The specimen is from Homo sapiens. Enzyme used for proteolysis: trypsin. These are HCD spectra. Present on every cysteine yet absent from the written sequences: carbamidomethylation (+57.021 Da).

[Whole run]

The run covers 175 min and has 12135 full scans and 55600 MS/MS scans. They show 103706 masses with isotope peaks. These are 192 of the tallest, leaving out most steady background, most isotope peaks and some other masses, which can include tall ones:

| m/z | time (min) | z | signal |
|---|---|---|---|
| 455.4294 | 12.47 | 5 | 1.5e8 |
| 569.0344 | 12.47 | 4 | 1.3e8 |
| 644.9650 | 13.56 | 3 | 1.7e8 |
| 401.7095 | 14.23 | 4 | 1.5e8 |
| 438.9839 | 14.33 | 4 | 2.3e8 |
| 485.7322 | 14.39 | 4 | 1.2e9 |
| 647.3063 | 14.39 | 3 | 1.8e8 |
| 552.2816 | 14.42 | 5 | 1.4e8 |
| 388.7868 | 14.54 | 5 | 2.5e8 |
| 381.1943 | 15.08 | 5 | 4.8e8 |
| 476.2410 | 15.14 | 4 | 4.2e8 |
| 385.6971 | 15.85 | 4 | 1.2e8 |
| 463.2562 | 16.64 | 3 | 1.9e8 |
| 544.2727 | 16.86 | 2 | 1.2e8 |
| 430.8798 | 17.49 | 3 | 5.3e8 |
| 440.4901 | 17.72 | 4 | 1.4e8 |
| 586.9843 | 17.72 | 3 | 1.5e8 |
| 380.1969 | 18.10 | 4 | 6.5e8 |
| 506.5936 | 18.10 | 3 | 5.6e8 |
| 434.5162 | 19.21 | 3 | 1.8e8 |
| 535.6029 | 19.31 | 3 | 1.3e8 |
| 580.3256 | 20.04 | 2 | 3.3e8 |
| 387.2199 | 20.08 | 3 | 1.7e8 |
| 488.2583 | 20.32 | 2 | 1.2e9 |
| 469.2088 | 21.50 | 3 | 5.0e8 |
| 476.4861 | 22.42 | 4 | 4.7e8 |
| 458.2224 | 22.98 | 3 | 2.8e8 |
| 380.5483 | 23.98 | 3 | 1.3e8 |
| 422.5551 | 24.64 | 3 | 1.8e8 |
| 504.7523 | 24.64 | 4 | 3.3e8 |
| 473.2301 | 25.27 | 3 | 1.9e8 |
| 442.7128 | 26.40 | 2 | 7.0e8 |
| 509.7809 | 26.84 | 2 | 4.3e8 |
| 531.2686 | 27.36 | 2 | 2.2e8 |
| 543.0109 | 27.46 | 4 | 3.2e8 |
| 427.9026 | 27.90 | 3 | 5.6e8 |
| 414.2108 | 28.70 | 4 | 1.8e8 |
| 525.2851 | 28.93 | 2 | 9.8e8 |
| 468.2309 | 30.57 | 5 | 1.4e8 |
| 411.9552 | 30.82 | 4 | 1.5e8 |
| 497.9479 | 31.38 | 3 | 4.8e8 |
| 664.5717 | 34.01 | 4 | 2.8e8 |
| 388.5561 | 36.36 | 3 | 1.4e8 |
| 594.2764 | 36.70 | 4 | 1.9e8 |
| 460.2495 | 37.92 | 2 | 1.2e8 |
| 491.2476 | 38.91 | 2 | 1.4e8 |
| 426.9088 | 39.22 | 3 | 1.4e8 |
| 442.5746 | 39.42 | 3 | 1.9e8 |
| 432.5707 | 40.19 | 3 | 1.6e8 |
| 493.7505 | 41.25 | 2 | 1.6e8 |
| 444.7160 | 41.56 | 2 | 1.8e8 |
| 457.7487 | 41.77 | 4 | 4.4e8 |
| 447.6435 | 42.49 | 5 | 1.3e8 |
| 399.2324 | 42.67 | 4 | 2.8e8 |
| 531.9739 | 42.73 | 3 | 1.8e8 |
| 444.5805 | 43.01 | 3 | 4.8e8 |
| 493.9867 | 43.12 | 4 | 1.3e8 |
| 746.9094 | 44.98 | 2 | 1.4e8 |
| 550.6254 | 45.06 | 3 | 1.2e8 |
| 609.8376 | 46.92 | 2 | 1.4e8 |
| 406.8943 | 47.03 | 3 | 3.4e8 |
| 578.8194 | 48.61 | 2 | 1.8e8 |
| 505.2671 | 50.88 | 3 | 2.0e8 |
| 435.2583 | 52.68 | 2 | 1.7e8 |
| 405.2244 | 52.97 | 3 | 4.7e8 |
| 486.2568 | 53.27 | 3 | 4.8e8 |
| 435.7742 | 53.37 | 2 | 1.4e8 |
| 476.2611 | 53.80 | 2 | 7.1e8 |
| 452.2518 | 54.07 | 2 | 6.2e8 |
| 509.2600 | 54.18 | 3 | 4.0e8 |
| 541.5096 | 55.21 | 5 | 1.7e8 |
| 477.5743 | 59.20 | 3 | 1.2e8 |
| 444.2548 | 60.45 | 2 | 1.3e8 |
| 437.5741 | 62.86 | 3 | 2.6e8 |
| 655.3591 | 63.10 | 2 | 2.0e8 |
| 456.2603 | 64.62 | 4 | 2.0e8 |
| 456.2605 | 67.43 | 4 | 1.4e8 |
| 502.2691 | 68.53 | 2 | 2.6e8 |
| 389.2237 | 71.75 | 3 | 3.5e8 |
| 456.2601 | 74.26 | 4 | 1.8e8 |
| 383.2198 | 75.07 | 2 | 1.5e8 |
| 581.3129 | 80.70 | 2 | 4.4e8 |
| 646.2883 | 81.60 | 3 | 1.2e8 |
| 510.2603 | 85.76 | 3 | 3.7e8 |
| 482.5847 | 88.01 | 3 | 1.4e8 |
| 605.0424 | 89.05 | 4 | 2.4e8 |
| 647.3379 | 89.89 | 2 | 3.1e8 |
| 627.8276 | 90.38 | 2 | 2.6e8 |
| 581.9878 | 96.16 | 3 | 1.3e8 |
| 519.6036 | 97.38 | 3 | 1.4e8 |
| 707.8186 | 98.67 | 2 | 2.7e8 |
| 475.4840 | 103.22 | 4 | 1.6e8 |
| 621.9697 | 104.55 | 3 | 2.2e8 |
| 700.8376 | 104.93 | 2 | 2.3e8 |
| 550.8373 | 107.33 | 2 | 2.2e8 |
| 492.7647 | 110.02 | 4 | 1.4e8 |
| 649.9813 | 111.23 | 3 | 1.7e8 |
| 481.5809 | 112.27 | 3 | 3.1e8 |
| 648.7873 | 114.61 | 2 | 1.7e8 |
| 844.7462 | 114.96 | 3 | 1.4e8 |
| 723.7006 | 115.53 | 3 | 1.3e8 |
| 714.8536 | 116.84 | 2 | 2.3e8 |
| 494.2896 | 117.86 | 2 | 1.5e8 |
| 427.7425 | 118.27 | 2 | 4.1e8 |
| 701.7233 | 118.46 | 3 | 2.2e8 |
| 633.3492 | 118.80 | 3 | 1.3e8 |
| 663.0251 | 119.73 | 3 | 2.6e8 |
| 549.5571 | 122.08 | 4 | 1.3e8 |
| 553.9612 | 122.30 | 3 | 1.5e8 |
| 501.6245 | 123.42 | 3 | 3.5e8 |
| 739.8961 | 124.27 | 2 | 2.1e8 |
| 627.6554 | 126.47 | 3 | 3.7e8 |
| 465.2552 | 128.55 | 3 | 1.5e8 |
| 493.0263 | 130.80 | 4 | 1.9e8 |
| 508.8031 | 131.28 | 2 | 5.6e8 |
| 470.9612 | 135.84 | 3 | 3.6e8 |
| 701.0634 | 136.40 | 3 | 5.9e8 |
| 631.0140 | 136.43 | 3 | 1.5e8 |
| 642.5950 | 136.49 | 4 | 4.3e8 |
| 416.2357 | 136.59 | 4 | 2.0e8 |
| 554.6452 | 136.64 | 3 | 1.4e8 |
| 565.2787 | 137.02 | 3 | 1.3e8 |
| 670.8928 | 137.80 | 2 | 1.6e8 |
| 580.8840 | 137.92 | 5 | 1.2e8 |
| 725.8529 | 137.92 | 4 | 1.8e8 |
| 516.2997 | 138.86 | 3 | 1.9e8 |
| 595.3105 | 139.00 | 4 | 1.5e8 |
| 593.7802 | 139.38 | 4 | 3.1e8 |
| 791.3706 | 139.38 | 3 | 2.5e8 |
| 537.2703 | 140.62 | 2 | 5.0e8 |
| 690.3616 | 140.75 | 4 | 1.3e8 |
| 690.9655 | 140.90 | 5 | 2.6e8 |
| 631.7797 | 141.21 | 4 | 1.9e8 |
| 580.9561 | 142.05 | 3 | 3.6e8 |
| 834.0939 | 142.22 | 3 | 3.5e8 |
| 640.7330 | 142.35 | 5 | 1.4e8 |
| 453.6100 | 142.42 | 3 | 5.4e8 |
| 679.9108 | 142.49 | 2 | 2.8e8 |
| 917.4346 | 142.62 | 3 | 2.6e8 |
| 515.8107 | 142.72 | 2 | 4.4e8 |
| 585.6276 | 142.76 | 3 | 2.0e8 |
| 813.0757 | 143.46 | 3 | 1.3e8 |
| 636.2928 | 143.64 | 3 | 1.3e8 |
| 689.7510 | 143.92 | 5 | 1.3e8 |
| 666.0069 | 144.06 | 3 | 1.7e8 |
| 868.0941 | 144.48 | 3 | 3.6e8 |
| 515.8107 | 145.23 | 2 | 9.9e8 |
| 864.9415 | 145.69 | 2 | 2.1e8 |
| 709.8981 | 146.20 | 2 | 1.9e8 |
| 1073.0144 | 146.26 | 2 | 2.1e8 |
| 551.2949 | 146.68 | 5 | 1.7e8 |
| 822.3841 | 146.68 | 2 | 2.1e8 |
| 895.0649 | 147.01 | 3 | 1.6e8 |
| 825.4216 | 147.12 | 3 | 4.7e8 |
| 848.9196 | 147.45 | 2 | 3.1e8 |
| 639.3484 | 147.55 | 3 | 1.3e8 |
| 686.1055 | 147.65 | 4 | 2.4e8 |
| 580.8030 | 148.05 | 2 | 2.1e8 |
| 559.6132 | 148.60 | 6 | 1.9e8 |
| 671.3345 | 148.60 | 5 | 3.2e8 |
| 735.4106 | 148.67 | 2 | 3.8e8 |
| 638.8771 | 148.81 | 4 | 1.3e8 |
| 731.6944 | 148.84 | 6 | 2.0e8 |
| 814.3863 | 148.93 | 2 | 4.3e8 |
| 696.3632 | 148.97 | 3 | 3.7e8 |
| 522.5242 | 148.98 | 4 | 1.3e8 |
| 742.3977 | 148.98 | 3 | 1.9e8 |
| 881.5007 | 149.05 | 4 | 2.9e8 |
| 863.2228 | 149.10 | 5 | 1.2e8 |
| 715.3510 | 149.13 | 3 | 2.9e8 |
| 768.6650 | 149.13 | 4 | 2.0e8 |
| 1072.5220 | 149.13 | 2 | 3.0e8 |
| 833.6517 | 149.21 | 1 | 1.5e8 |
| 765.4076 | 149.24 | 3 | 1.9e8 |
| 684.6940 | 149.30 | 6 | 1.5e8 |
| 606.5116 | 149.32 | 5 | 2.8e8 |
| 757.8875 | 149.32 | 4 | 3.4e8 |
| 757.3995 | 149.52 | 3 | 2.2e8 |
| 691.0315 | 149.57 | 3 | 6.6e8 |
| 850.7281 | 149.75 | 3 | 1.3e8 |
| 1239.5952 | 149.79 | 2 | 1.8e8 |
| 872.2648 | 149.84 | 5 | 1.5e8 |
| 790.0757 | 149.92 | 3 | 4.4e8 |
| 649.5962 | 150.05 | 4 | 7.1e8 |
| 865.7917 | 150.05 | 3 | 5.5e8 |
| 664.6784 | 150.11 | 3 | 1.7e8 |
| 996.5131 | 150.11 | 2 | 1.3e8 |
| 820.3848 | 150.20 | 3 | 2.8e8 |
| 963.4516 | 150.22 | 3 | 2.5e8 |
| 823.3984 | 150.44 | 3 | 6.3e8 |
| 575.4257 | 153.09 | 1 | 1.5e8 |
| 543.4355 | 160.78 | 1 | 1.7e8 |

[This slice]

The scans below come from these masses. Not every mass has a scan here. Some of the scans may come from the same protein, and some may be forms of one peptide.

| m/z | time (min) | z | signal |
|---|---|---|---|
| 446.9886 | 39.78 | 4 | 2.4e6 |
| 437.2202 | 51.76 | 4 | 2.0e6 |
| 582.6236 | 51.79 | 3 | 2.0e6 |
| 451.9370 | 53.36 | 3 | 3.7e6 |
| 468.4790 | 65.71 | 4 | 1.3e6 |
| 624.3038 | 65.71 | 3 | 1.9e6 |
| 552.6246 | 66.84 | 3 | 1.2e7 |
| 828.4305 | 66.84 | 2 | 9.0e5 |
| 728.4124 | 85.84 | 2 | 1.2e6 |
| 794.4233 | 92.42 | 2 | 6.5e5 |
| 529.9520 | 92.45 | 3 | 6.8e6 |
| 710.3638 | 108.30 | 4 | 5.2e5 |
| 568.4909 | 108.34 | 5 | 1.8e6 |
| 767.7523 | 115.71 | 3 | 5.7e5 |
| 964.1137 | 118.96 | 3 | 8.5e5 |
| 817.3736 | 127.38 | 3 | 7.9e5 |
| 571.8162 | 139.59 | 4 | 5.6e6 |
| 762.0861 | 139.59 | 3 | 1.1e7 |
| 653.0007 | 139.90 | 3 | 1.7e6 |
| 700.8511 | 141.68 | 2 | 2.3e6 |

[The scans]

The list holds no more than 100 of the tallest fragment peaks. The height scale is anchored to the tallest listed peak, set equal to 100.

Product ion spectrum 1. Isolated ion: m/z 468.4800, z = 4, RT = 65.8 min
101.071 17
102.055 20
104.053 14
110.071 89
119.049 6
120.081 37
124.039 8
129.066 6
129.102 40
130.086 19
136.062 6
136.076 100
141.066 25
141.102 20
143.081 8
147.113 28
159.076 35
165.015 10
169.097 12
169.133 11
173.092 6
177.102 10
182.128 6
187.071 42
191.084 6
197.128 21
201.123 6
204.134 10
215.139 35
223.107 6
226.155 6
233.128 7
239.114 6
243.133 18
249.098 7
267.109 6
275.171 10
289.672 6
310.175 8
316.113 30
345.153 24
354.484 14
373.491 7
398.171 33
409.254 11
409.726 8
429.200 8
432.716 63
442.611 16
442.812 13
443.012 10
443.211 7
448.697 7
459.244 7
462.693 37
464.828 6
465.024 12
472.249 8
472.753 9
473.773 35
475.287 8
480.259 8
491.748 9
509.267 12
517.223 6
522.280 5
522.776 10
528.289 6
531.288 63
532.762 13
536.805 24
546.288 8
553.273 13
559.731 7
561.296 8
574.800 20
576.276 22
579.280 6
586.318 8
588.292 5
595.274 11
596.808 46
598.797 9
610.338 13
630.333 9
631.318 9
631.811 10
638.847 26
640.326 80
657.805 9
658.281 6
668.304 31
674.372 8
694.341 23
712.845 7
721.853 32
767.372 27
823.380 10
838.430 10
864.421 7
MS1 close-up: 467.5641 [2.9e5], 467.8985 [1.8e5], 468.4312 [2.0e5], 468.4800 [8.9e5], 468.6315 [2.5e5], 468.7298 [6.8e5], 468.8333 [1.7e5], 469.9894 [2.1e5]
Annotation: 147.113: y1 +K; 409.254: y7 2+; 473.773: y8 2+ +E; 531.288: y9 2+ +D; 596.808: y10 2+ +M; 640.326: y11 2+ +S; 721.853: y12 2+ +Y; 187.071: b2 +GE; 316.113: b3 +E; 429.200: b4 +I; 129.102: y1-H2O; 130.086: y1-NH3; 522.280: y9-H2O 2+; 522.776: y9-NH3 2+; 588.292: y10-NH3 2+; 631.318: y11-H2O 2+; 631.811: y11-NH3 2+; 712.845: y12-H2O 2+; 159.076: a2; 102.055: imm E; 104.053: imm M; 136.076: imm Y
Assignment: GEEIYSMDEGIRTRSK [99%]
Source protein: Importin-9 (IPO9, Q96P70)

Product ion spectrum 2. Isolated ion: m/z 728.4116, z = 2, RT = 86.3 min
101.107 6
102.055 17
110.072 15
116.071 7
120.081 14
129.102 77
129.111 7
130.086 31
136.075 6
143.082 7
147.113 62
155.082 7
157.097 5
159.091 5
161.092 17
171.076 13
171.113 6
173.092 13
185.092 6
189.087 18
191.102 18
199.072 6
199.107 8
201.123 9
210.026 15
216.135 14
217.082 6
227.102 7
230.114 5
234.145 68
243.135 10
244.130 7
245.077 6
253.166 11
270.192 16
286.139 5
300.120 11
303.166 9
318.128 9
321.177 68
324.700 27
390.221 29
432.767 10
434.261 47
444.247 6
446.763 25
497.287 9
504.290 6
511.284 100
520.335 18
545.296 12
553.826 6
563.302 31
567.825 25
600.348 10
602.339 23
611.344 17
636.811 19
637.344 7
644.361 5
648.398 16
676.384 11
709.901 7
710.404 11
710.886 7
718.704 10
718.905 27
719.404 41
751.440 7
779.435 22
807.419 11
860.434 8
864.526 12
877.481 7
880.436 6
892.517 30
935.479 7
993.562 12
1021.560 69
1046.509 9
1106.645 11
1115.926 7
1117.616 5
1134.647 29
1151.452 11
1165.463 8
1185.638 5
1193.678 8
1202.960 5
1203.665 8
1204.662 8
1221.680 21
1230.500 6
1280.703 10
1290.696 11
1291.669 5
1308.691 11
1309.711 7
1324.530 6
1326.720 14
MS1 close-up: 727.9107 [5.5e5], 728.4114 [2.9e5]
Annotation: 147.113: y1 +K; 234.145: y2 +S; 321.177: y3 +S; 434.261: y4 +L; 563.302: y5 +E; 676.384: y6 +I; 935.479: y8 +QM; 1185.638: y10 +LH; 270.192: b2 +LR; 520.335: b4 +LH; 648.398: b5 +Q; 779.435: b6 +M; 390.221: b6 2+; 892.517: b7 +I; 446.763: b7 2+; 1021.560: b8 +E; 511.284: b8 2+; 1134.647: b9 +L; 567.825: b9 2+; 1221.680: b10 +S; 611.344: b10 2+; 129.102: y1-H2O; 130.086: y1-NH3; 216.135: y2-H2O; 303.166: y3-H2O; 545.296: y5-H2O; 253.166: b2-NH3; 1117.616: b9-NH3; 1203.665: b10-H2O; 602.339: b10-H2O 2+; 1290.696: b11-H2O; 751.440: a6; 864.526: a7; 993.562: a8; 1106.645: a9; 1193.678: a10; 718.905: p-H2O 2+; 719.404: p-NH3 2+; 201.123: internal-LS; 243.135: internal-IE; 101.107: imm K; 102.055: imm E; 110.072: imm H; 1204.662: b10-H2O iso1
Assignment: LRLHQMIELSSK with an M+1 precursor [90%]
Source protein: Heat shock 70 kDa protein 12A (HSPA12A, O43301)

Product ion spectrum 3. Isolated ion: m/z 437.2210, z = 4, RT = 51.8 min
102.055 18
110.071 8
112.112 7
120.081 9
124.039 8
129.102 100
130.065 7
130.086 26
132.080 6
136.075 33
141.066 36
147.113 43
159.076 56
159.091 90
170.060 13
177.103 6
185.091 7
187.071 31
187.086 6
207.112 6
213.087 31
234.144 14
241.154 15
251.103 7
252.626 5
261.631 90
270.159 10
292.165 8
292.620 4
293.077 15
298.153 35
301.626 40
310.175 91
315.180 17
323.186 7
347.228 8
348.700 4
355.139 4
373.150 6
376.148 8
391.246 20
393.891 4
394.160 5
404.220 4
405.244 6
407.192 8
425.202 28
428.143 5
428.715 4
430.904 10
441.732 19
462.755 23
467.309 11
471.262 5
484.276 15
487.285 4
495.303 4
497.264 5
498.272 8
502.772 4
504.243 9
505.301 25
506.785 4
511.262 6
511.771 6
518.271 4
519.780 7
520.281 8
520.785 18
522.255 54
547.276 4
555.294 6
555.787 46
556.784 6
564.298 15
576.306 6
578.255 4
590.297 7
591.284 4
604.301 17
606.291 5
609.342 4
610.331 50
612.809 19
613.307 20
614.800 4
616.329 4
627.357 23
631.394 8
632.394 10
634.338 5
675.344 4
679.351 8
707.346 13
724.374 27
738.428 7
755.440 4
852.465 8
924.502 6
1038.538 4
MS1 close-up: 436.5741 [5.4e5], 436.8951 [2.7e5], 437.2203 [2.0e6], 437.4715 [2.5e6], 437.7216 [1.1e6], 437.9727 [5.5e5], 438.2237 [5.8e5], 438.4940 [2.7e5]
Annotation: 147.113: y1 +K; 310.175: y2 +Y; 425.202: y3 +D; 522.255: y4 +P; 261.631: y4 2+; 187.071: b2 +GE; 373.150: b3 +W; 441.732: b7 2+; 498.272: b8 2+ +I; 555.787: b9 2+ +D; 612.809: b10 2+ +N; 129.102: y1-H2O; 130.086: y1-NH3; 292.165: y2-H2O; 407.192: y3-H2O; 504.243: y4-H2O; 252.626: y4-H2O 2+; 614.800: y10-NH3 2+; 355.139: b3-H2O; 547.276: b9-NH3 2+; 604.301: b10-NH3 2+; 159.076: a2; 185.091: internal-PD-CO; 213.087: internal-PD; 315.180: internal-WK; 376.148: internal-PDY; 495.303: internal-PRQI; 610.331: internal-PRQID; 724.374: internal-PRQIDN; 102.055: imm E; 136.075: imm Y; 159.091: imm W; 613.307: b10 2+ iso1
Assignment: GEWKPRQIDNPDYK [99%]
Source protein: Calreticulin (CALR, P27797)

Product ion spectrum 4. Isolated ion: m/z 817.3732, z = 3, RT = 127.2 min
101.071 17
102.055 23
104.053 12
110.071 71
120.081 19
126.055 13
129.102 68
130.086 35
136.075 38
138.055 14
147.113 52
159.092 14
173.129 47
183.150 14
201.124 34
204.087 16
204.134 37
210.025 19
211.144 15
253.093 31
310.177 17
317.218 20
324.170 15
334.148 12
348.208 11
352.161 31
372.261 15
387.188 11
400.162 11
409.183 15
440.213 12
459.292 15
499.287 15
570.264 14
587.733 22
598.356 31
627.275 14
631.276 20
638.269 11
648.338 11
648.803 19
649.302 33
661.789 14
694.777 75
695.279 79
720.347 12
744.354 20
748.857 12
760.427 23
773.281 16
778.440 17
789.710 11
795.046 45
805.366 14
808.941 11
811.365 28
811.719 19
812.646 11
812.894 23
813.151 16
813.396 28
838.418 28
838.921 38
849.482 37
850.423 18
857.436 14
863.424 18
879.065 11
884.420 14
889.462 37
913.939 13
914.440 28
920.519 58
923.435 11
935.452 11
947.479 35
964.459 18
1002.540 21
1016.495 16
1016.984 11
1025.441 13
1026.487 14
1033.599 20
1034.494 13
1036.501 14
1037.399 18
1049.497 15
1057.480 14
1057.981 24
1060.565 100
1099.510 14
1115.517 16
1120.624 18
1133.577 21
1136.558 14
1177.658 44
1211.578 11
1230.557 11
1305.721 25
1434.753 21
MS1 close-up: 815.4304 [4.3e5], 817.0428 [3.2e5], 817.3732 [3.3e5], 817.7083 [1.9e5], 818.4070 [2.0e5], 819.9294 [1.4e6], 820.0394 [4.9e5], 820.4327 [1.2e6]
Annotation: 147.113: y1 +K; 372.261: y3 +PK; 459.292: y4 +S; 760.427: y7 +DSV; 889.462: y8 +E; 1002.540: y9 +L; 1133.577: y10 +M; 1099.510: y20 2+; 253.093: b2 +DH; 400.162: b3 +F; 570.264: b5 +GL; 129.102: y1-H2O; 130.086: y1-NH3; 1016.984: y19-H2O 2+; 811.365: p-H2O 3+; 102.055: imm E; 104.053: imm M; 110.071: imm H; 120.081: imm F
Assignment: DHFGLEGDEESTMLEDSVSPKK [90%]
Source protein: Talin-1 (TLN1, Q9Y490)

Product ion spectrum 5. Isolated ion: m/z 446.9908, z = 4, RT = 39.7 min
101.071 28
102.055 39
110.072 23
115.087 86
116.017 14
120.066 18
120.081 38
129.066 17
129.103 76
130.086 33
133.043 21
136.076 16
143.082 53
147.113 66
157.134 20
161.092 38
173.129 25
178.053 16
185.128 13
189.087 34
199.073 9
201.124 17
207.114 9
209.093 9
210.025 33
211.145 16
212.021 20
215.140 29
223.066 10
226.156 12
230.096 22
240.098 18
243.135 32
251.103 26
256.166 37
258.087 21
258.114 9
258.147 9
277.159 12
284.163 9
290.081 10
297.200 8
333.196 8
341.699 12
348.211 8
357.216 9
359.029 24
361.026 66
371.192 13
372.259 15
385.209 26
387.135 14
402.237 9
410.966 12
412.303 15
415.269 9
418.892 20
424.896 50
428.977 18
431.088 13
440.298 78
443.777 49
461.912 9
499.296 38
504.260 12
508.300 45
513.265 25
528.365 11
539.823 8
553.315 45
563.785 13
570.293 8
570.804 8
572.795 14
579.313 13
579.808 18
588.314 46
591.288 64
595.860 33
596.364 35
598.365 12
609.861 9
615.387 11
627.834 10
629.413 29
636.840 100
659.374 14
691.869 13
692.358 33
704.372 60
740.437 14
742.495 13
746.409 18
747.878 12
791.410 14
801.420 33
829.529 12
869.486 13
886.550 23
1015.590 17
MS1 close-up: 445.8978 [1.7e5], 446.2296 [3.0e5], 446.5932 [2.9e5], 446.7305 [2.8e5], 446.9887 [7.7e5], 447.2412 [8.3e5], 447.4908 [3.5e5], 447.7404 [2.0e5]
Annotation: 147.113: y1 +K; 372.259: y3 +PK; 528.365: y4 +R; 629.413: y5 +T; 742.495: y6 +L; 829.529: y7 +S; 415.269: y7 2+; 886.550: y8 +G; 443.777: y8 2+; 1015.590: y9 +E; 508.300: y9 2+; 588.314: y10 2+ +C; 636.840: y11 2+ +P; 424.896: y11 3+; 143.082: b2 +AA; 256.166: b3 +L; 385.209: b4 +E; 513.265: b5 +Q; 129.103: y1-H2O; 130.086: y1-NH3; 499.296: y9-H2O 2+; 579.313: y10-H2O 2+; 579.808: y10-NH3 2+; 627.834: y11-H2O 2+; 691.869: y12-H2O 2+; 692.358: y12-NH3 2+; 115.087: a2; 357.216: a4; 258.147: internal-GSL; 371.192: internal-LEQ; 387.135: internal-PCE; 101.071: imm Q; 102.055: imm E; 133.043: imm C(cam)
Assignment: AALEQPCEGSLTRPKK [90%]
Source protein: Complexin-2 (CPLX2, Q6PUV4)

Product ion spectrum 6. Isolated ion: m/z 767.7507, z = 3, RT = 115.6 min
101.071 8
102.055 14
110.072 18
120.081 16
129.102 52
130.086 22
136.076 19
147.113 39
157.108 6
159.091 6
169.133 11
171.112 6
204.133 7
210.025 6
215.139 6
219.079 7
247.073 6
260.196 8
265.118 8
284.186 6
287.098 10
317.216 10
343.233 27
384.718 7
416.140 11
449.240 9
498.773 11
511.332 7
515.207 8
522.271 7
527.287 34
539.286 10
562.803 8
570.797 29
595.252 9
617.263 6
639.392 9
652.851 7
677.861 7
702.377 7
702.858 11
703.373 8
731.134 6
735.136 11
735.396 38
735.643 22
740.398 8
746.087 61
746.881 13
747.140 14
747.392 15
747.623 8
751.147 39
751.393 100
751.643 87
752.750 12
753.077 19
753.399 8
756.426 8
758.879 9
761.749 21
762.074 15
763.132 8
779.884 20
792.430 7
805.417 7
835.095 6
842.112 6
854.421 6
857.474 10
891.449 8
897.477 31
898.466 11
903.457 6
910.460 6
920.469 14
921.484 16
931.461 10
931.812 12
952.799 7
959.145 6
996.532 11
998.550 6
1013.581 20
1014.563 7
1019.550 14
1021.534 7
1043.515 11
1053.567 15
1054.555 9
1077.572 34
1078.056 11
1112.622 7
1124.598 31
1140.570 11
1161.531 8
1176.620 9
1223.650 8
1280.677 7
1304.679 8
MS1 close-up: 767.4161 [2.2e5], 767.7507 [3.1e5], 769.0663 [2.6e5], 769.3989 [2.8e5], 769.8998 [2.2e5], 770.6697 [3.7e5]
Annotation: 147.113: y1 +K; 260.196: y2 +L; 792.430: y6; 921.484: y7 +E; 1077.572: y9 +GV; 539.286: y9 2+; 1176.620: y10 +V; 1304.679: y12 +GA; 652.851: y12 2+; 702.377: y13 2+ +V; 511.332: b4; 639.392: b5 +Q; 384.718: b6 2+ +E; 897.477: b7 +E; 449.240: b7 2+; 996.532: b8 +V; 498.773: b8 2+; 1053.567: b9 +G; 527.287: b9 2+; 1124.598: b10 +A; 562.803: b10 2+; 1223.650: b11 +V; 1280.677: b12 +G; 805.417: b15 2+ +VET; 129.102: y1-H2O; 130.086: y1-NH3; 857.474: y7-CH4SO; 903.457: y7-H2O; 751.393: b6-NH3; 761.749: p-NH3 3+; 101.071: imm Q; 102.055: imm E
Assignment: RQLLQEEVGAVGVETM(ox)RQLK with an M+1 precursor [99%]
Source protein: Probable D-lactate dehydrogenase, mitochondrial (LDHD, Q86WU2)

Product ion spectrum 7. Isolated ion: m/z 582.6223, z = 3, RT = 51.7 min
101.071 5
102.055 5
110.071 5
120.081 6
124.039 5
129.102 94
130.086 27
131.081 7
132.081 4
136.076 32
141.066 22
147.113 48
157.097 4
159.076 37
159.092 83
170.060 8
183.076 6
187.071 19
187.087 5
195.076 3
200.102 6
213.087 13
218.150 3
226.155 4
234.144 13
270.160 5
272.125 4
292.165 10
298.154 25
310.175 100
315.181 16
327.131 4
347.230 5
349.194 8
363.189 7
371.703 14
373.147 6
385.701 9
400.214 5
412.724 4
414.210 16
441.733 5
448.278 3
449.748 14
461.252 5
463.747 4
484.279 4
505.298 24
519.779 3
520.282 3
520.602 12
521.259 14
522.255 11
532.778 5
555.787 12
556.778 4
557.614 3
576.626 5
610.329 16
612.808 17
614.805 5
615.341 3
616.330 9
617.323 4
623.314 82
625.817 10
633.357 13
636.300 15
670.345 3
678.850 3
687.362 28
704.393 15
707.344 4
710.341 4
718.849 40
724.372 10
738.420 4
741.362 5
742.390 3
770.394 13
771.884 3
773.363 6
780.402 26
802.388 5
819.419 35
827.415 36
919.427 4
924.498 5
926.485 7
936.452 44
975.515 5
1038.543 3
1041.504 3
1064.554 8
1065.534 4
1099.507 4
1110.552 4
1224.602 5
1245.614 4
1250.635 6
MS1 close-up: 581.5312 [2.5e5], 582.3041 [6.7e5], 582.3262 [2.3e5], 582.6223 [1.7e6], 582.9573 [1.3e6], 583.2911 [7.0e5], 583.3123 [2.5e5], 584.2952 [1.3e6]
The same neutral mass as scan 3, at another charge and at about the same time. Recurring here: that scan's b2, b3, b7 2+, b9 2+, b10 2+, y1, y2 and y4.
Annotation: 147.113: y1 +K; 310.175: y2 +Y; 522.255: y4 +PD; 636.300: y5 +N; 1245.614: y10; 623.314: y10 2+; 687.362: y11 2+ +K; 780.402: y12 2+ +W; 520.602: y12 3+; 187.071: b2 +GE; 373.147: b3 +W; 441.733: b7 2+; 555.787: b9 2+ +ID; 1224.602: b10 +N; 612.808: b10 2+; 718.849: b12 2+ +PD; 129.102: y1-H2O; 130.086: y1-NH3; 292.165: y2-H2O; 614.805: y10-NH3 2+; 678.850: y11-NH3 2+; 771.884: y12-NH3 2+; 710.341: b12-NH3 2+; 159.076: a2; 576.626: p-H2O 3+; 213.087: internal-PD; 226.155: internal-KP; 315.181: internal-WK; 327.131: internal-DNP; 610.329: internal-PRQID; 724.372: internal-PRQIDN; 101.071: imm Q; 102.055: imm E; 136.076: imm Y; 159.092: imm W
Assignment: GEWKPRQIDNPDYK [99%]
Source protein: Calreticulin (CALR, P27797)

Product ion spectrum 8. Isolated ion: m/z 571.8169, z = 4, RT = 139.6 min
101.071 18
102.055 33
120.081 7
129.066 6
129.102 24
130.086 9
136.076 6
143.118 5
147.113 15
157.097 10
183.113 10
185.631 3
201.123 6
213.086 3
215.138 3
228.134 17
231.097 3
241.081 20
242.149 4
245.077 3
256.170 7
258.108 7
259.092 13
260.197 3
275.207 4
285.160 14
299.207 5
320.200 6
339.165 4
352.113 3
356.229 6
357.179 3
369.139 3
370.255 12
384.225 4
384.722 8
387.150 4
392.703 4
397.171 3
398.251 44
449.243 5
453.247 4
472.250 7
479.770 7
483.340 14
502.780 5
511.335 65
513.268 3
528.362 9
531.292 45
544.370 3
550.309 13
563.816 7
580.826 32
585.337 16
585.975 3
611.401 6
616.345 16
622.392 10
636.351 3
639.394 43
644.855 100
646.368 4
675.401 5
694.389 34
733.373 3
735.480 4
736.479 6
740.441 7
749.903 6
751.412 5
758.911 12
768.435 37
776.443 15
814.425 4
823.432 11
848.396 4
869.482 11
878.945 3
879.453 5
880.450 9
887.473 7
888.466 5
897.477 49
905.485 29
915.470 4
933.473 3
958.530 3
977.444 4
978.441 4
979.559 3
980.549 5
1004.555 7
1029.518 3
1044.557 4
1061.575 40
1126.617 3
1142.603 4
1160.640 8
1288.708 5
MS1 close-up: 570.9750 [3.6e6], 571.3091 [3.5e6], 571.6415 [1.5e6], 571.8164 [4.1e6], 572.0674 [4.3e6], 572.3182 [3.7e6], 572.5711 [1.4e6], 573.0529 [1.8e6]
Annotation: 147.113: y1 +K; 260.197: y2 +L; 675.401: y5 +MRQ; 776.443: y6 +T; 905.485: y7 +E; 453.247: y7 2+; 1004.555: y8 +V; 502.780: y8 2+; 1061.575: y9 +G; 531.292: y9 2+; 1160.640: y10 +V; 580.826: y10 2+; 616.345: y11 2+ +A; 1288.708: y12 +G; 644.855: y12 2+; 694.389: y13 2+ +V; 758.911: y14 2+ +E; 823.432: y15 2+ +E; 398.251: b3 +RQL; 511.335: b4 +L; 256.170: b4 2+; 639.394: b5 +Q; 320.200: b5 2+; 768.435: b6 +E; 384.722: b6 2+; 897.477: b7 +E; 449.243: b7 2+; 129.102: y1-H2O; 130.086: y1-NH3; 888.466: y7-NH3; 1044.557: y9-NH3; 749.903: y14-H2O 2+; 814.425: y15-H2O 2+; 878.945: y16-NH3 2+; 751.412: b6-NH3; 880.450: b7-NH3; 370.255: a3; 483.340: a4; 611.401: a5; 740.441: a6; 869.482: a7; 129.066: internal-GA; 157.097: internal-VG; 213.086: internal-ET-H2O; 228.134: internal-VGA; 231.097: internal-ET; 241.081: internal-EE-H2O; 242.149: internal-QL; 258.108: internal-QE; 259.092: internal-EE; 357.179: internal-EVGA; 369.139: internal-QEE-H2O; 387.150: internal-QEE; 101.071: imm Q; 102.055: imm E; 879.453: y16-NH3 2+ iso1
Assignment: RQLLQEEVGAVGVETMRQLK [99%]
Source protein: Probable D-lactate dehydrogenase, mitochondrial (LDHD, Q86WU2)

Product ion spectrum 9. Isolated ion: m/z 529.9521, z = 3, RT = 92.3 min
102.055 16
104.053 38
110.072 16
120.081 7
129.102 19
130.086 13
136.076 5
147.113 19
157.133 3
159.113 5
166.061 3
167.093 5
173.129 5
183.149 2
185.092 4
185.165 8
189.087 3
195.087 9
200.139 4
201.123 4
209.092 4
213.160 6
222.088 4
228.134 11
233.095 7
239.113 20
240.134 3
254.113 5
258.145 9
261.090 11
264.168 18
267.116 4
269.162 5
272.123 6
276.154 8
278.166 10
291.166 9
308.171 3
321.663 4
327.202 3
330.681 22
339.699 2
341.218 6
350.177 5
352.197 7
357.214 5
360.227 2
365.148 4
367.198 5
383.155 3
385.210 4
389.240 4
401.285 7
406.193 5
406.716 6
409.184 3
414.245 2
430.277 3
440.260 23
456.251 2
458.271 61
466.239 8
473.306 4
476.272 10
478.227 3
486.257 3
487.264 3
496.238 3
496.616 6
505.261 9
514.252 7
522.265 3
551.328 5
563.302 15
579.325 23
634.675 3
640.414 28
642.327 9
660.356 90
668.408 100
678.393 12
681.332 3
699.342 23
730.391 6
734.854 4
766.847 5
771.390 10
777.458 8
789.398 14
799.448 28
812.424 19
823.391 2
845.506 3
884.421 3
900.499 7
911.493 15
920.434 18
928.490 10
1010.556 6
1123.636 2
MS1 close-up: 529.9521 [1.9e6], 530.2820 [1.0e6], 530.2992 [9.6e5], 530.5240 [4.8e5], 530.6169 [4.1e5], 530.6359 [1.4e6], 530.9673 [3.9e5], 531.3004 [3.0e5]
Annotation: 147.113: y1 +K; 276.154: y2 +E; 389.240: y3 +I; 476.272: y4 +S; 563.302: y5 +S; 660.356: y6 +P; 330.681: y6 2+; 789.398: y7 +E; 920.434: y8 +M; 458.271: b4; 278.166: b5 2+ +P; 668.408: b6 +L; 799.448: b7 +M; 928.490: b8 +E; 129.102: y1-H2O; 130.086: y1-NH3; 258.145: y2-H2O; 771.390: y7-H2O; 440.260: b4-H2O; 269.162: b5-H2O 2+; 430.277: a4; 640.414: a6; 900.499: a8; 173.129: internal-SI-CO; 185.092: internal-SP; 189.087: internal-TS; 201.123: internal-SI; 233.095: internal-ME-CO; 254.113: internal-PSS-H2O; 261.090: internal-ME; 272.123: internal-PSS; 385.210: internal-PSSI; 514.252: internal-PSSIE; 102.055: imm E; 104.053: imm M
Assignment: RITSPLMEPSSIEK [99%]
Source protein: Proteasome subunit alpha type-5 (PSMA5, P28066)

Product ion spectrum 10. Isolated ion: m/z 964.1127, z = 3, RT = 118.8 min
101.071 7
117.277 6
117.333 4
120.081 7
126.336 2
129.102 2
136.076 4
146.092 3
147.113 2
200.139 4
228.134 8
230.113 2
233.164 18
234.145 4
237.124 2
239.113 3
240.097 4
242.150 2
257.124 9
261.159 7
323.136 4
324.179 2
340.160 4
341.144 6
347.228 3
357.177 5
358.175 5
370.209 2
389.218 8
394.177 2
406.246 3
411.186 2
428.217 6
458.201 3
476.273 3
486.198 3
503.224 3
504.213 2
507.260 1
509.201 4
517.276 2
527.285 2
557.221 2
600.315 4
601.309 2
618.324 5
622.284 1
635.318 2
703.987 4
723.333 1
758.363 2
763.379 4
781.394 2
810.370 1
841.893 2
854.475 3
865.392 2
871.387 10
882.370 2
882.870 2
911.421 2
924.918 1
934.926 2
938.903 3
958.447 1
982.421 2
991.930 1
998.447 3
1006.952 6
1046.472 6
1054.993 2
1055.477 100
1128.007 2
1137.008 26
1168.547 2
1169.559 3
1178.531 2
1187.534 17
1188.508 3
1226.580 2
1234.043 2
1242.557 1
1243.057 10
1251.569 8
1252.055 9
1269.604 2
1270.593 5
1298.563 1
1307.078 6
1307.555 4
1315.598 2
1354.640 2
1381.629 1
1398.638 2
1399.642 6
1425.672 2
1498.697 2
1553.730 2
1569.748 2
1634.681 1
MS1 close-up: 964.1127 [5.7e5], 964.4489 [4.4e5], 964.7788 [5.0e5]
Annotation: 147.113: y1 +K; 234.145: y2 +S; 347.228: y3 +L; 476.273: y4 +E; 1226.580: y10; 1354.640: y11 +Q; 1425.672: y12 +A; 1553.730: y13 +Q; 841.893: y14 2+ +E; 934.926: y16 2+ +GE; 1006.952: y18 2+ +SG; 1055.477: y19 2+ +P; 1137.008: y20 2+ +Y; 1187.534: y21 2+ +T; 1251.569: y22 2+ +Q; 1315.598: y23 2+ +Q; 261.159: b2 +FI; 389.218: b3 +Q; 517.276: b4 +Q; 618.324: b5 +T; 781.394: b6 +Y; 129.102: y1-H2O; 998.447: y18-NH3 2+; 1046.472: y19-H2O 2+; 1128.007: y20-H2O 2+; 1178.531: y21-H2O 2+; 1242.557: y22-H2O 2+; 1243.057: y22-NH3 2+; 1307.078: y23-NH3 2+; 600.315: b5-H2O; 763.379: b6-H2O; 233.164: a2; 958.447: p-NH3 3+; 230.113: internal-QT; 242.150: internal-IQ; 257.124: internal-QQ; 370.209: internal-IQQ; 557.221: internal-PSGGEE; 101.071: imm Q; 120.081: imm F; 136.076: imm Y
Assignment: FIQQTYPSGGEEQAQYCRAAEELSK [99%]
Source protein: Programmed cell death 6-interacting protein (PDCD6IP, Q8WUM4)

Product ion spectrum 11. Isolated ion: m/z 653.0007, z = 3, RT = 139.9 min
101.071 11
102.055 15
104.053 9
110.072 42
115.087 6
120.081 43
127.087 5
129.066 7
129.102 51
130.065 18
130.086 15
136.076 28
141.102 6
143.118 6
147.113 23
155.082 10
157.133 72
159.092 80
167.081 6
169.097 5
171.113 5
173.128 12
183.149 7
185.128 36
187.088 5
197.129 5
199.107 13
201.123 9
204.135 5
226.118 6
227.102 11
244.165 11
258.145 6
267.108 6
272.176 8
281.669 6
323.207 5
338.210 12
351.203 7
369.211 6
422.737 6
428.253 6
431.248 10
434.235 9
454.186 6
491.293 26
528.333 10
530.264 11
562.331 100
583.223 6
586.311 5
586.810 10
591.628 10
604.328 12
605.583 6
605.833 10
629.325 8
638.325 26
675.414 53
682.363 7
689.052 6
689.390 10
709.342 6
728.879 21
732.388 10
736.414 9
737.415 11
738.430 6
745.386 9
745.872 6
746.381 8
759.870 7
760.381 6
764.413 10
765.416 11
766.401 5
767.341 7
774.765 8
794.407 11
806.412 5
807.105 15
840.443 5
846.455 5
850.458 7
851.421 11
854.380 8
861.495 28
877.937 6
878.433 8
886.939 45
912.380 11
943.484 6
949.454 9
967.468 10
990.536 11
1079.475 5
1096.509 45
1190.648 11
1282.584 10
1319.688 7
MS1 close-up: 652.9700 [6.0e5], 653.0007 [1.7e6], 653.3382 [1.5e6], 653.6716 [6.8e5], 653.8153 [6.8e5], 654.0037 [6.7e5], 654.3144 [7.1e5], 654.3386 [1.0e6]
Annotation: 147.113: y1 +K; 491.293: y4 +SRT; 562.331: y5 +A; 281.669: y5 2+; 675.414: y6 +L; 338.210: y6 2+; 861.495: y7 +W; 431.248: y7 2+; 990.536: y8 +E; 1190.648: y10 +SL; 1319.688: y11 +E; 728.879: y12 2+ +H; 794.407: y13 2+ +M; 851.421: y14 2+ +N; 886.939: y15 2+ +A; 591.628: y15 3+; 943.484: y16 2+ +L; 629.325: y16 3+; 185.128: b2 +AL; 767.341: b7; 854.380: b8 +S; 967.468: b9 +L; 1096.509: b10 +E; 1282.584: b11 +W; 129.102: y1-H2O; 130.086: y1-NH3; 422.737: y7-NH3 2+; 877.937: y15-H2O 2+; 878.433: y15-NH3 2+; 949.454: b9-H2O; 1079.475: b10-NH3; 157.133: a2; 173.128: internal-SL-CO; 201.123: internal-SL; 267.108: internal-HE; 454.186: internal-ANMH; 102.055: imm E; 104.053: imm M; 110.072: imm H; 159.092: imm W
Assignment: ALANMHESLEWLASRTK [99%]
Source protein: Exocyst complex component 4 (EXOC4, Q96A65)

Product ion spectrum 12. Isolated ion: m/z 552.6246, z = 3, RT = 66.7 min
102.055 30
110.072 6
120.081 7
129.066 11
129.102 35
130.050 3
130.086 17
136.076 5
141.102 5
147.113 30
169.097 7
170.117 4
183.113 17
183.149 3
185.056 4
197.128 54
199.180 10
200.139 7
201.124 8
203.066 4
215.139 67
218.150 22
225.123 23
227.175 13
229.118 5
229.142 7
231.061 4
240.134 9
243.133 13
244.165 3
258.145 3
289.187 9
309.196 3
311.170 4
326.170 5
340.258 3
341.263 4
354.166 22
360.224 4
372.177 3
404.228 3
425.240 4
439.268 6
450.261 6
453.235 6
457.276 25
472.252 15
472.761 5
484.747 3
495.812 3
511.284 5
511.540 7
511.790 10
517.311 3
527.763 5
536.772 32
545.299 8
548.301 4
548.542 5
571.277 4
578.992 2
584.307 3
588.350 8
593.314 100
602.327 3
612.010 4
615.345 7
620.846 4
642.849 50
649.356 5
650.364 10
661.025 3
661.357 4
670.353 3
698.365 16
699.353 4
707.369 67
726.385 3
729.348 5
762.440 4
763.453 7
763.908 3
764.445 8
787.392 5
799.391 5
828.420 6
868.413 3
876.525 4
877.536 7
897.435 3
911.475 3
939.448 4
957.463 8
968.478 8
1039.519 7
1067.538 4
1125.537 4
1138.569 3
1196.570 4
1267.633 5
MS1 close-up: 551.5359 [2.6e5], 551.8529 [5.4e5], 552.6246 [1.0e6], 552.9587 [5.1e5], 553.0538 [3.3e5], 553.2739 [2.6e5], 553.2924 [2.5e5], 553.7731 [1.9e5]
Annotation: 147.113: y1 +K; 642.849: y12 2+; 707.369: y13 2+ +E; 763.908: y14 2+ +L; 243.133: b2 +EL; 372.177: b3 +E; 698.365: b13 2+; 129.102: y1-H2O; 130.086: y1-NH3; 968.478: y9-NH3; 484.747: y9-NH3 2+; 1067.538: y10-NH3; 225.123: b2-H2O; 354.166: b3-H2O; 102.055: a1; 215.139: a2; 110.072: imm H
Assignment: ELEISVGKSVSHENK [90%]
Source protein: Histone acetyltransferase KAT6A (KAT6A, Q92794)

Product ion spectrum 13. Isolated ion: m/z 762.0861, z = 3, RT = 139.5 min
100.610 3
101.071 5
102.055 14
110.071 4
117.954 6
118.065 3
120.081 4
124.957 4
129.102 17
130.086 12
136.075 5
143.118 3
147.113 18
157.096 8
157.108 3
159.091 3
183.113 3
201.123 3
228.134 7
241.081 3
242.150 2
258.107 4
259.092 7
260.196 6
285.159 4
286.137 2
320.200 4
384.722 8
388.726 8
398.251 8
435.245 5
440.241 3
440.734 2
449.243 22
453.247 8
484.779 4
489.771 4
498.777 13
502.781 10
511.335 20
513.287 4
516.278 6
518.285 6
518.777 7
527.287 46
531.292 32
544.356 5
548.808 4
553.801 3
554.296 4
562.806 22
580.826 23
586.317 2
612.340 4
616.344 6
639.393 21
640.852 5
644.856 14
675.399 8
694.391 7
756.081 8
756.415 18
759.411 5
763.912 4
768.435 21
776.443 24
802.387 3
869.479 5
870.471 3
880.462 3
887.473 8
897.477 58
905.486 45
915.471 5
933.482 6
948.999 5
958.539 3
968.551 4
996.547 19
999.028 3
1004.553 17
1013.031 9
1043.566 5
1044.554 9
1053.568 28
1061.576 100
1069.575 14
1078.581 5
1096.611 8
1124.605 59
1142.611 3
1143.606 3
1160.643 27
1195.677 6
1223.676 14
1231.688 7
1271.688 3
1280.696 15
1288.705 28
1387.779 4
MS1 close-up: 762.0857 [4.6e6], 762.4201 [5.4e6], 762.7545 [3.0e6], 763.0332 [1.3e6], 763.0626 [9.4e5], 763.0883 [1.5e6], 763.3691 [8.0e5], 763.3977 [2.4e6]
Same neutral mass as scan 8, at another charge and at about the same time. Shared peaks include that scan's y9, y9 2+, y10, y10 2+, y11 2+, y12, y12 2+ and y13 2+.
Annotation: 147.113: y1 +K; 260.196: y2 +L; 544.356: y4 +RQ; 675.399: y5 +M; 776.443: y6 +T; 388.726: y6 2+; 905.486: y7 +E; 453.247: y7 2+; 1004.553: y8 +V; 502.781: y8 2+; 1061.576: y9 +G; 531.292: y9 2+; 1160.643: y10 +V; 580.826: y10 2+; 1231.688: y11 +A; 616.344: y11 2+; 1288.705: y12 +G; 644.856: y12 2+; 1387.779: y13 +V; 694.391: y13 2+; 398.251: b3 +RQL; 511.335: b4 +L; 639.393: b5 +Q; 320.200: b5 2+; 768.435: b6 +E; 384.722: b6 2+; 897.477: b7 +E; 449.243: b7 2+; 996.547: b8 +V; 498.777: b8 2+; 1053.568: b9 +G; 527.287: b9 2+; 1124.605: b10 +A; 562.806: b10 2+; 1223.676: b11 +V; 612.340: b11 2+; 1280.696: b12 +G; 640.852: b12 2+; 948.999: b17 2+; 1013.031: b18 2+ +Q; 1069.575: b19 2+ +L; 129.102: y1-H2O; 130.086: y1-NH3; 759.411: y6-NH3; 1043.566: y9-H2O; 1044.554: y9-NH3; 440.241: b7-H2O 2+; 440.734: b7-NH3 2+; 489.771: b8-H2O 2+; 518.285: b9-H2O 2+; 518.777: b9-NH3 2+; 553.801: b10-H2O 2+; 554.296: b10-NH3 2+; 869.479: a7; 968.551: a8; 1096.611: a10; 1195.677: a11; 756.081: p-H2O 3+; 756.415: p-NH3 3+; 157.096: internal-VG; 228.134: internal-VGA; 241.081: internal-EE-H2O; 242.150: internal-QL; 258.107: internal-QE; 259.092: internal-EE; 286.137: internal-EVG; 101.071: imm Q; 102.055: imm E
Assignment: RQLLQEEVGAVGVETMRQLK [99%]
Source protein: Probable D-lactate dehydrogenase, mitochondrial (LDHD, Q86WU2)

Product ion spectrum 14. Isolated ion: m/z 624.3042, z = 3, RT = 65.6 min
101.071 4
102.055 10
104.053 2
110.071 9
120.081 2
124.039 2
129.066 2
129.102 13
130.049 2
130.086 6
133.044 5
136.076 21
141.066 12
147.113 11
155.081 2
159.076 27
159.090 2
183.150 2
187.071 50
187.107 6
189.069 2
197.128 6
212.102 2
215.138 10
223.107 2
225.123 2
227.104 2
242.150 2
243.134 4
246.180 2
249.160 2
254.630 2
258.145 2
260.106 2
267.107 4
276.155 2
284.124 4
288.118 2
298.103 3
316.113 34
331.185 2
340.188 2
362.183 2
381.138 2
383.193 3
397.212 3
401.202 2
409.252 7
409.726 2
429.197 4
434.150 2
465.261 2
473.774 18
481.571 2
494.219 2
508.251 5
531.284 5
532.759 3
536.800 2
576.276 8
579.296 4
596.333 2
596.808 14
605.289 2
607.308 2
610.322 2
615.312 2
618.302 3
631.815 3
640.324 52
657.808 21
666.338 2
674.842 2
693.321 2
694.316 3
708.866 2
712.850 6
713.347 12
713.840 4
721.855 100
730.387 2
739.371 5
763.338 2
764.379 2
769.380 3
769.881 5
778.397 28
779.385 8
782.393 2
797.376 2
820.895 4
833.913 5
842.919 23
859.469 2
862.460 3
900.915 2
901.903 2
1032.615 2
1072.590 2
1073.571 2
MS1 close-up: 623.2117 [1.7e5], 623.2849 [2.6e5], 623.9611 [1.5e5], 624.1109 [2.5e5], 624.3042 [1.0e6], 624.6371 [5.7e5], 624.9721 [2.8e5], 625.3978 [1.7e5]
The same neutral mass as scan 1, in a different charge state and at about the same time. Shared peaks include scan 1's b4, y1, y7 2+, y8 2+, y9 2+, y10 2+, y11 2+ and y12 2+.
Annotation: 147.113: y1 +K; 409.252: y7 2+; 473.774: y8 2+ +E; 531.284: y9 2+ +D; 596.808: y10 2+ +M; 640.324: y11 2+ +S; 721.855: y12 2+ +Y; 778.397: y13 2+ +I; 842.919: y14 2+ +E; 187.071: b2 +GE; 316.113: b3 +E; 429.197: b4 +I; 129.102: y1-H2O; 130.086: y1-NH3; 465.261: y8-NH3 2+; 631.815: y11-NH3 2+; 712.850: y12-H2O 2+; 713.347: y12-NH3 2+; 769.881: y13-NH3 2+; 833.913: y14-H2O 2+; 298.103: b3-H2O; 159.076: a2; 288.118: a3; 401.202: a4; 618.302: p-H2O 3+; 215.138: internal-EI-CO; 225.123: internal-EI-H2O; 243.134: internal-EI; 102.055: imm E; 104.053: imm M; 136.076: imm Y
Assignment: GEEIYSMDEGIRTRSK [99%]
Source protein: Importin-9 (IPO9, Q96P70)

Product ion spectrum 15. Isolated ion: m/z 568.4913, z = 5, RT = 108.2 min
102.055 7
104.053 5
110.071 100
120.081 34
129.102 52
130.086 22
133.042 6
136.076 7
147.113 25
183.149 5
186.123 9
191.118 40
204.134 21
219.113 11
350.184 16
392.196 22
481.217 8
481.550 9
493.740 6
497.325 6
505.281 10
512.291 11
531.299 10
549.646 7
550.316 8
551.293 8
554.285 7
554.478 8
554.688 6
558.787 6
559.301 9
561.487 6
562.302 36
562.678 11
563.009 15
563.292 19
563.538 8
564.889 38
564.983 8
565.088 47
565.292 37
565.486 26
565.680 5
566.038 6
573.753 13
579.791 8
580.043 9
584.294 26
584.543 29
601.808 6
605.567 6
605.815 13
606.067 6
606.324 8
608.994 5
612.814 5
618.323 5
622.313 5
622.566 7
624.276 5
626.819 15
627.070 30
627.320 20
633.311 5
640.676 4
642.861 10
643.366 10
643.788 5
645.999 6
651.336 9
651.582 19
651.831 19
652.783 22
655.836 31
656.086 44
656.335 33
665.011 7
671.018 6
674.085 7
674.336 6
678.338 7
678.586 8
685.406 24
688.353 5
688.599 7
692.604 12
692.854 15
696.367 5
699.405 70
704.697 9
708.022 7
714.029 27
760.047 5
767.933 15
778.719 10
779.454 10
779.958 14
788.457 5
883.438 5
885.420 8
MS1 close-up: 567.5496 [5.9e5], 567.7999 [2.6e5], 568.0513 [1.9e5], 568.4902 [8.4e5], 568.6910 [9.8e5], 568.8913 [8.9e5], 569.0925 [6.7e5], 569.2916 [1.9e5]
Annotation: 147.113: y1 +K; 204.134: y2 +G; 392.196: y4 +GM; 505.281: y5 +I; 562.302: y6 +G; 350.184: y7 2+ +H; 885.420: y9 +GE; 493.740: y10 2+ +T; 573.753: y11 2+ +C; 624.276: y12 2+ +T; 652.783: y13 2+ +G; 481.217: y14 3+ +H; 554.285: y26 5+; 219.113: b2 +AF; 642.861: b12 2+; 699.405: b13 2+ +L; 767.933: b14 2+ +H; 512.291: b14 3+; 531.299: b15 3+ +G; 564.983: b16 3+ +T; 618.323: b17 3+ +C; 671.018: b19 3+ +TG; 714.029: b20 3+ +E; 778.719: b22 3+ +HG; 129.102: y1-H2O; 130.086: y1-NH3; 186.123: y2-H2O; 643.788: y13-H2O 2+; 191.118: a2; 564.889: p-H2O 5+; 565.088: p-NH3 5+; 102.055: imm E; 104.053: imm M; 110.071: imm H; 120.081: imm F; 133.042: imm C(cam); 481.550: y14 3+ iso1; 565.292: p-NH3 5+ iso1; 643.366: b12 2+ iso1
Assignment: AFAEQLGRRALALHGTCTGEHGIGMGK [99%]
Source protein: Probable D-lactate dehydrogenase, mitochondrial (LDHD, Q86WU2)

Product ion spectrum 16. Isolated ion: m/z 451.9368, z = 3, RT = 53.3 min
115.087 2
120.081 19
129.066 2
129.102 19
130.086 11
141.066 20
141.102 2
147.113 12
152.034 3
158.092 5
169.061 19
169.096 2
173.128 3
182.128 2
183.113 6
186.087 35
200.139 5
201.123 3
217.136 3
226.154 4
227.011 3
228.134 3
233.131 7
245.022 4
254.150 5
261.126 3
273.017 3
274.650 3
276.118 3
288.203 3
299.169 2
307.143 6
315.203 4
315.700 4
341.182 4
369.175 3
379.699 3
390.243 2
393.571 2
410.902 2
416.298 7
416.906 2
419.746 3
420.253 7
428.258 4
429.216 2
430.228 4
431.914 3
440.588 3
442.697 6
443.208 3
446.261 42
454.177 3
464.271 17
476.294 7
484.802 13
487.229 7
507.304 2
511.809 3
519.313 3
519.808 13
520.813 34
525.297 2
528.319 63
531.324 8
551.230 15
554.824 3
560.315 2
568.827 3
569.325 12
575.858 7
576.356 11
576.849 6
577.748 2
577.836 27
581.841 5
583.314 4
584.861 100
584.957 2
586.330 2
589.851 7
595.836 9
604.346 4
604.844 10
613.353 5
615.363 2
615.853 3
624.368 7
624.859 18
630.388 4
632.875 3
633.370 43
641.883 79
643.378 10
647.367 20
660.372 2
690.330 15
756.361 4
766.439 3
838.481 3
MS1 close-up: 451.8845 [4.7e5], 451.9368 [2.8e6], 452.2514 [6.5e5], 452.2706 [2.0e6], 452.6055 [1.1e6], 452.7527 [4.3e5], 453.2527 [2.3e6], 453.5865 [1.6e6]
Annotation: 147.113: y1 +K; 430.228: y4 +PGE; 586.330: y5 +R; 428.258: y7 2+ +LR; 484.802: y8 2+ +L; 528.319: y9 2+ +S; 584.861: y10 2+ +L; 390.243: y10 3+; 641.883: y11 2+ +N; 186.087: b2 +AN; 299.169: b3 +L; 604.346: b11 2+; 129.102: y1-H2O; 130.086: y1-NH3; 838.481: y7-NH3; 419.746: y7-NH3 2+; 476.294: y8-NH3 2+; 519.313: y9-H2O 2+; 519.808: y9-NH3 2+; 575.858: y10-H2O 2+; 632.875: y11-H2O 2+; 633.370: y11-NH3 2+; 169.061: b2-NH3; 369.175: b4-NH3; 595.836: b11-NH3 2+; 158.092: a2; 446.261: p-NH3 3+; 173.128: internal-LS-CO; 183.113: internal-LS-H2O; 200.139: internal-NL-CO; 201.123: internal-LS; 228.134: internal-NL
Assignment: ANLSLLRRPGEK [99%]
Source protein: Splicing factor, proline- and glutamine-rich (SFPQ, P23246)

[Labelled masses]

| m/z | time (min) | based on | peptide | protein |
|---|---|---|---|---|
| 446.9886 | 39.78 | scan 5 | AALEQPCEGSLTRPKK | CPLX2 |
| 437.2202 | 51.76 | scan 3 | GEWKPRQIDNPDYK | CALR |
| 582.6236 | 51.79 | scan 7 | GEWKPRQIDNPDYK | CALR |
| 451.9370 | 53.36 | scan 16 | ANLSLLRRPGEK | SFPQ |
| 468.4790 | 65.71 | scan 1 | GEEIYSMDEGIRTRSK | IPO9 |
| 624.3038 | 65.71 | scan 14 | GEEIYSMDEGIRTRSK | IPO9 |
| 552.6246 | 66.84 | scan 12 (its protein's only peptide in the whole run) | ELEISVGKSVSHENK | KAT6A (rests on one peptide) |
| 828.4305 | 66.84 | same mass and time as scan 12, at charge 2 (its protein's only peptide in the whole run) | ELEISVGKSVSHENK | KAT6A (rests on one peptide) |
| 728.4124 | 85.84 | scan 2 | LRLHQMIELSSK with an M+1 precursor | HSPA12A |
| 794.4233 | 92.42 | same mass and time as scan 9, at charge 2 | RITSPLMEPSSIEK | PSMA5 |
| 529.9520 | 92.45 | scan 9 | RITSPLMEPSSIEK | PSMA5 |
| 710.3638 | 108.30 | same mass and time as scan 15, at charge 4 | AFAEQLGRRALALHGTCTGEHGIGMGK | LDHD |
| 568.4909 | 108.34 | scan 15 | AFAEQLGRRALALHGTCTGEHGIGMGK | LDHD |
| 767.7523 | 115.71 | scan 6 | RQLLQEEVGAVGVETM(ox)RQLK with an M+1 precursor | LDHD |
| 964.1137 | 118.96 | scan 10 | FIQQTYPSGGEEQAQYCRAAEELSK | PDCD6IP |
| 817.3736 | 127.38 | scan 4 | DHFGLEGDEESTMLEDSVSPKK | TLN1 |
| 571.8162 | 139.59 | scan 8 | RQLLQEEVGAVGVETMRQLK | LDHD |
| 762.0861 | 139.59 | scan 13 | RQLLQEEVGAVGVETMRQLK | LDHD |
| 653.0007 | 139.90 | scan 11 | ALANMHESLEWLASRTK | EXOC4 |
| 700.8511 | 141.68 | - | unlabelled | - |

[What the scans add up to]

- Scans 6, 8, 13 and 15: 2 peptides of Probable D-lactate dehydrogenase, mitochondrial (LDHD, Q86WU2). These scans cover residues 446-492 of its 507 residues.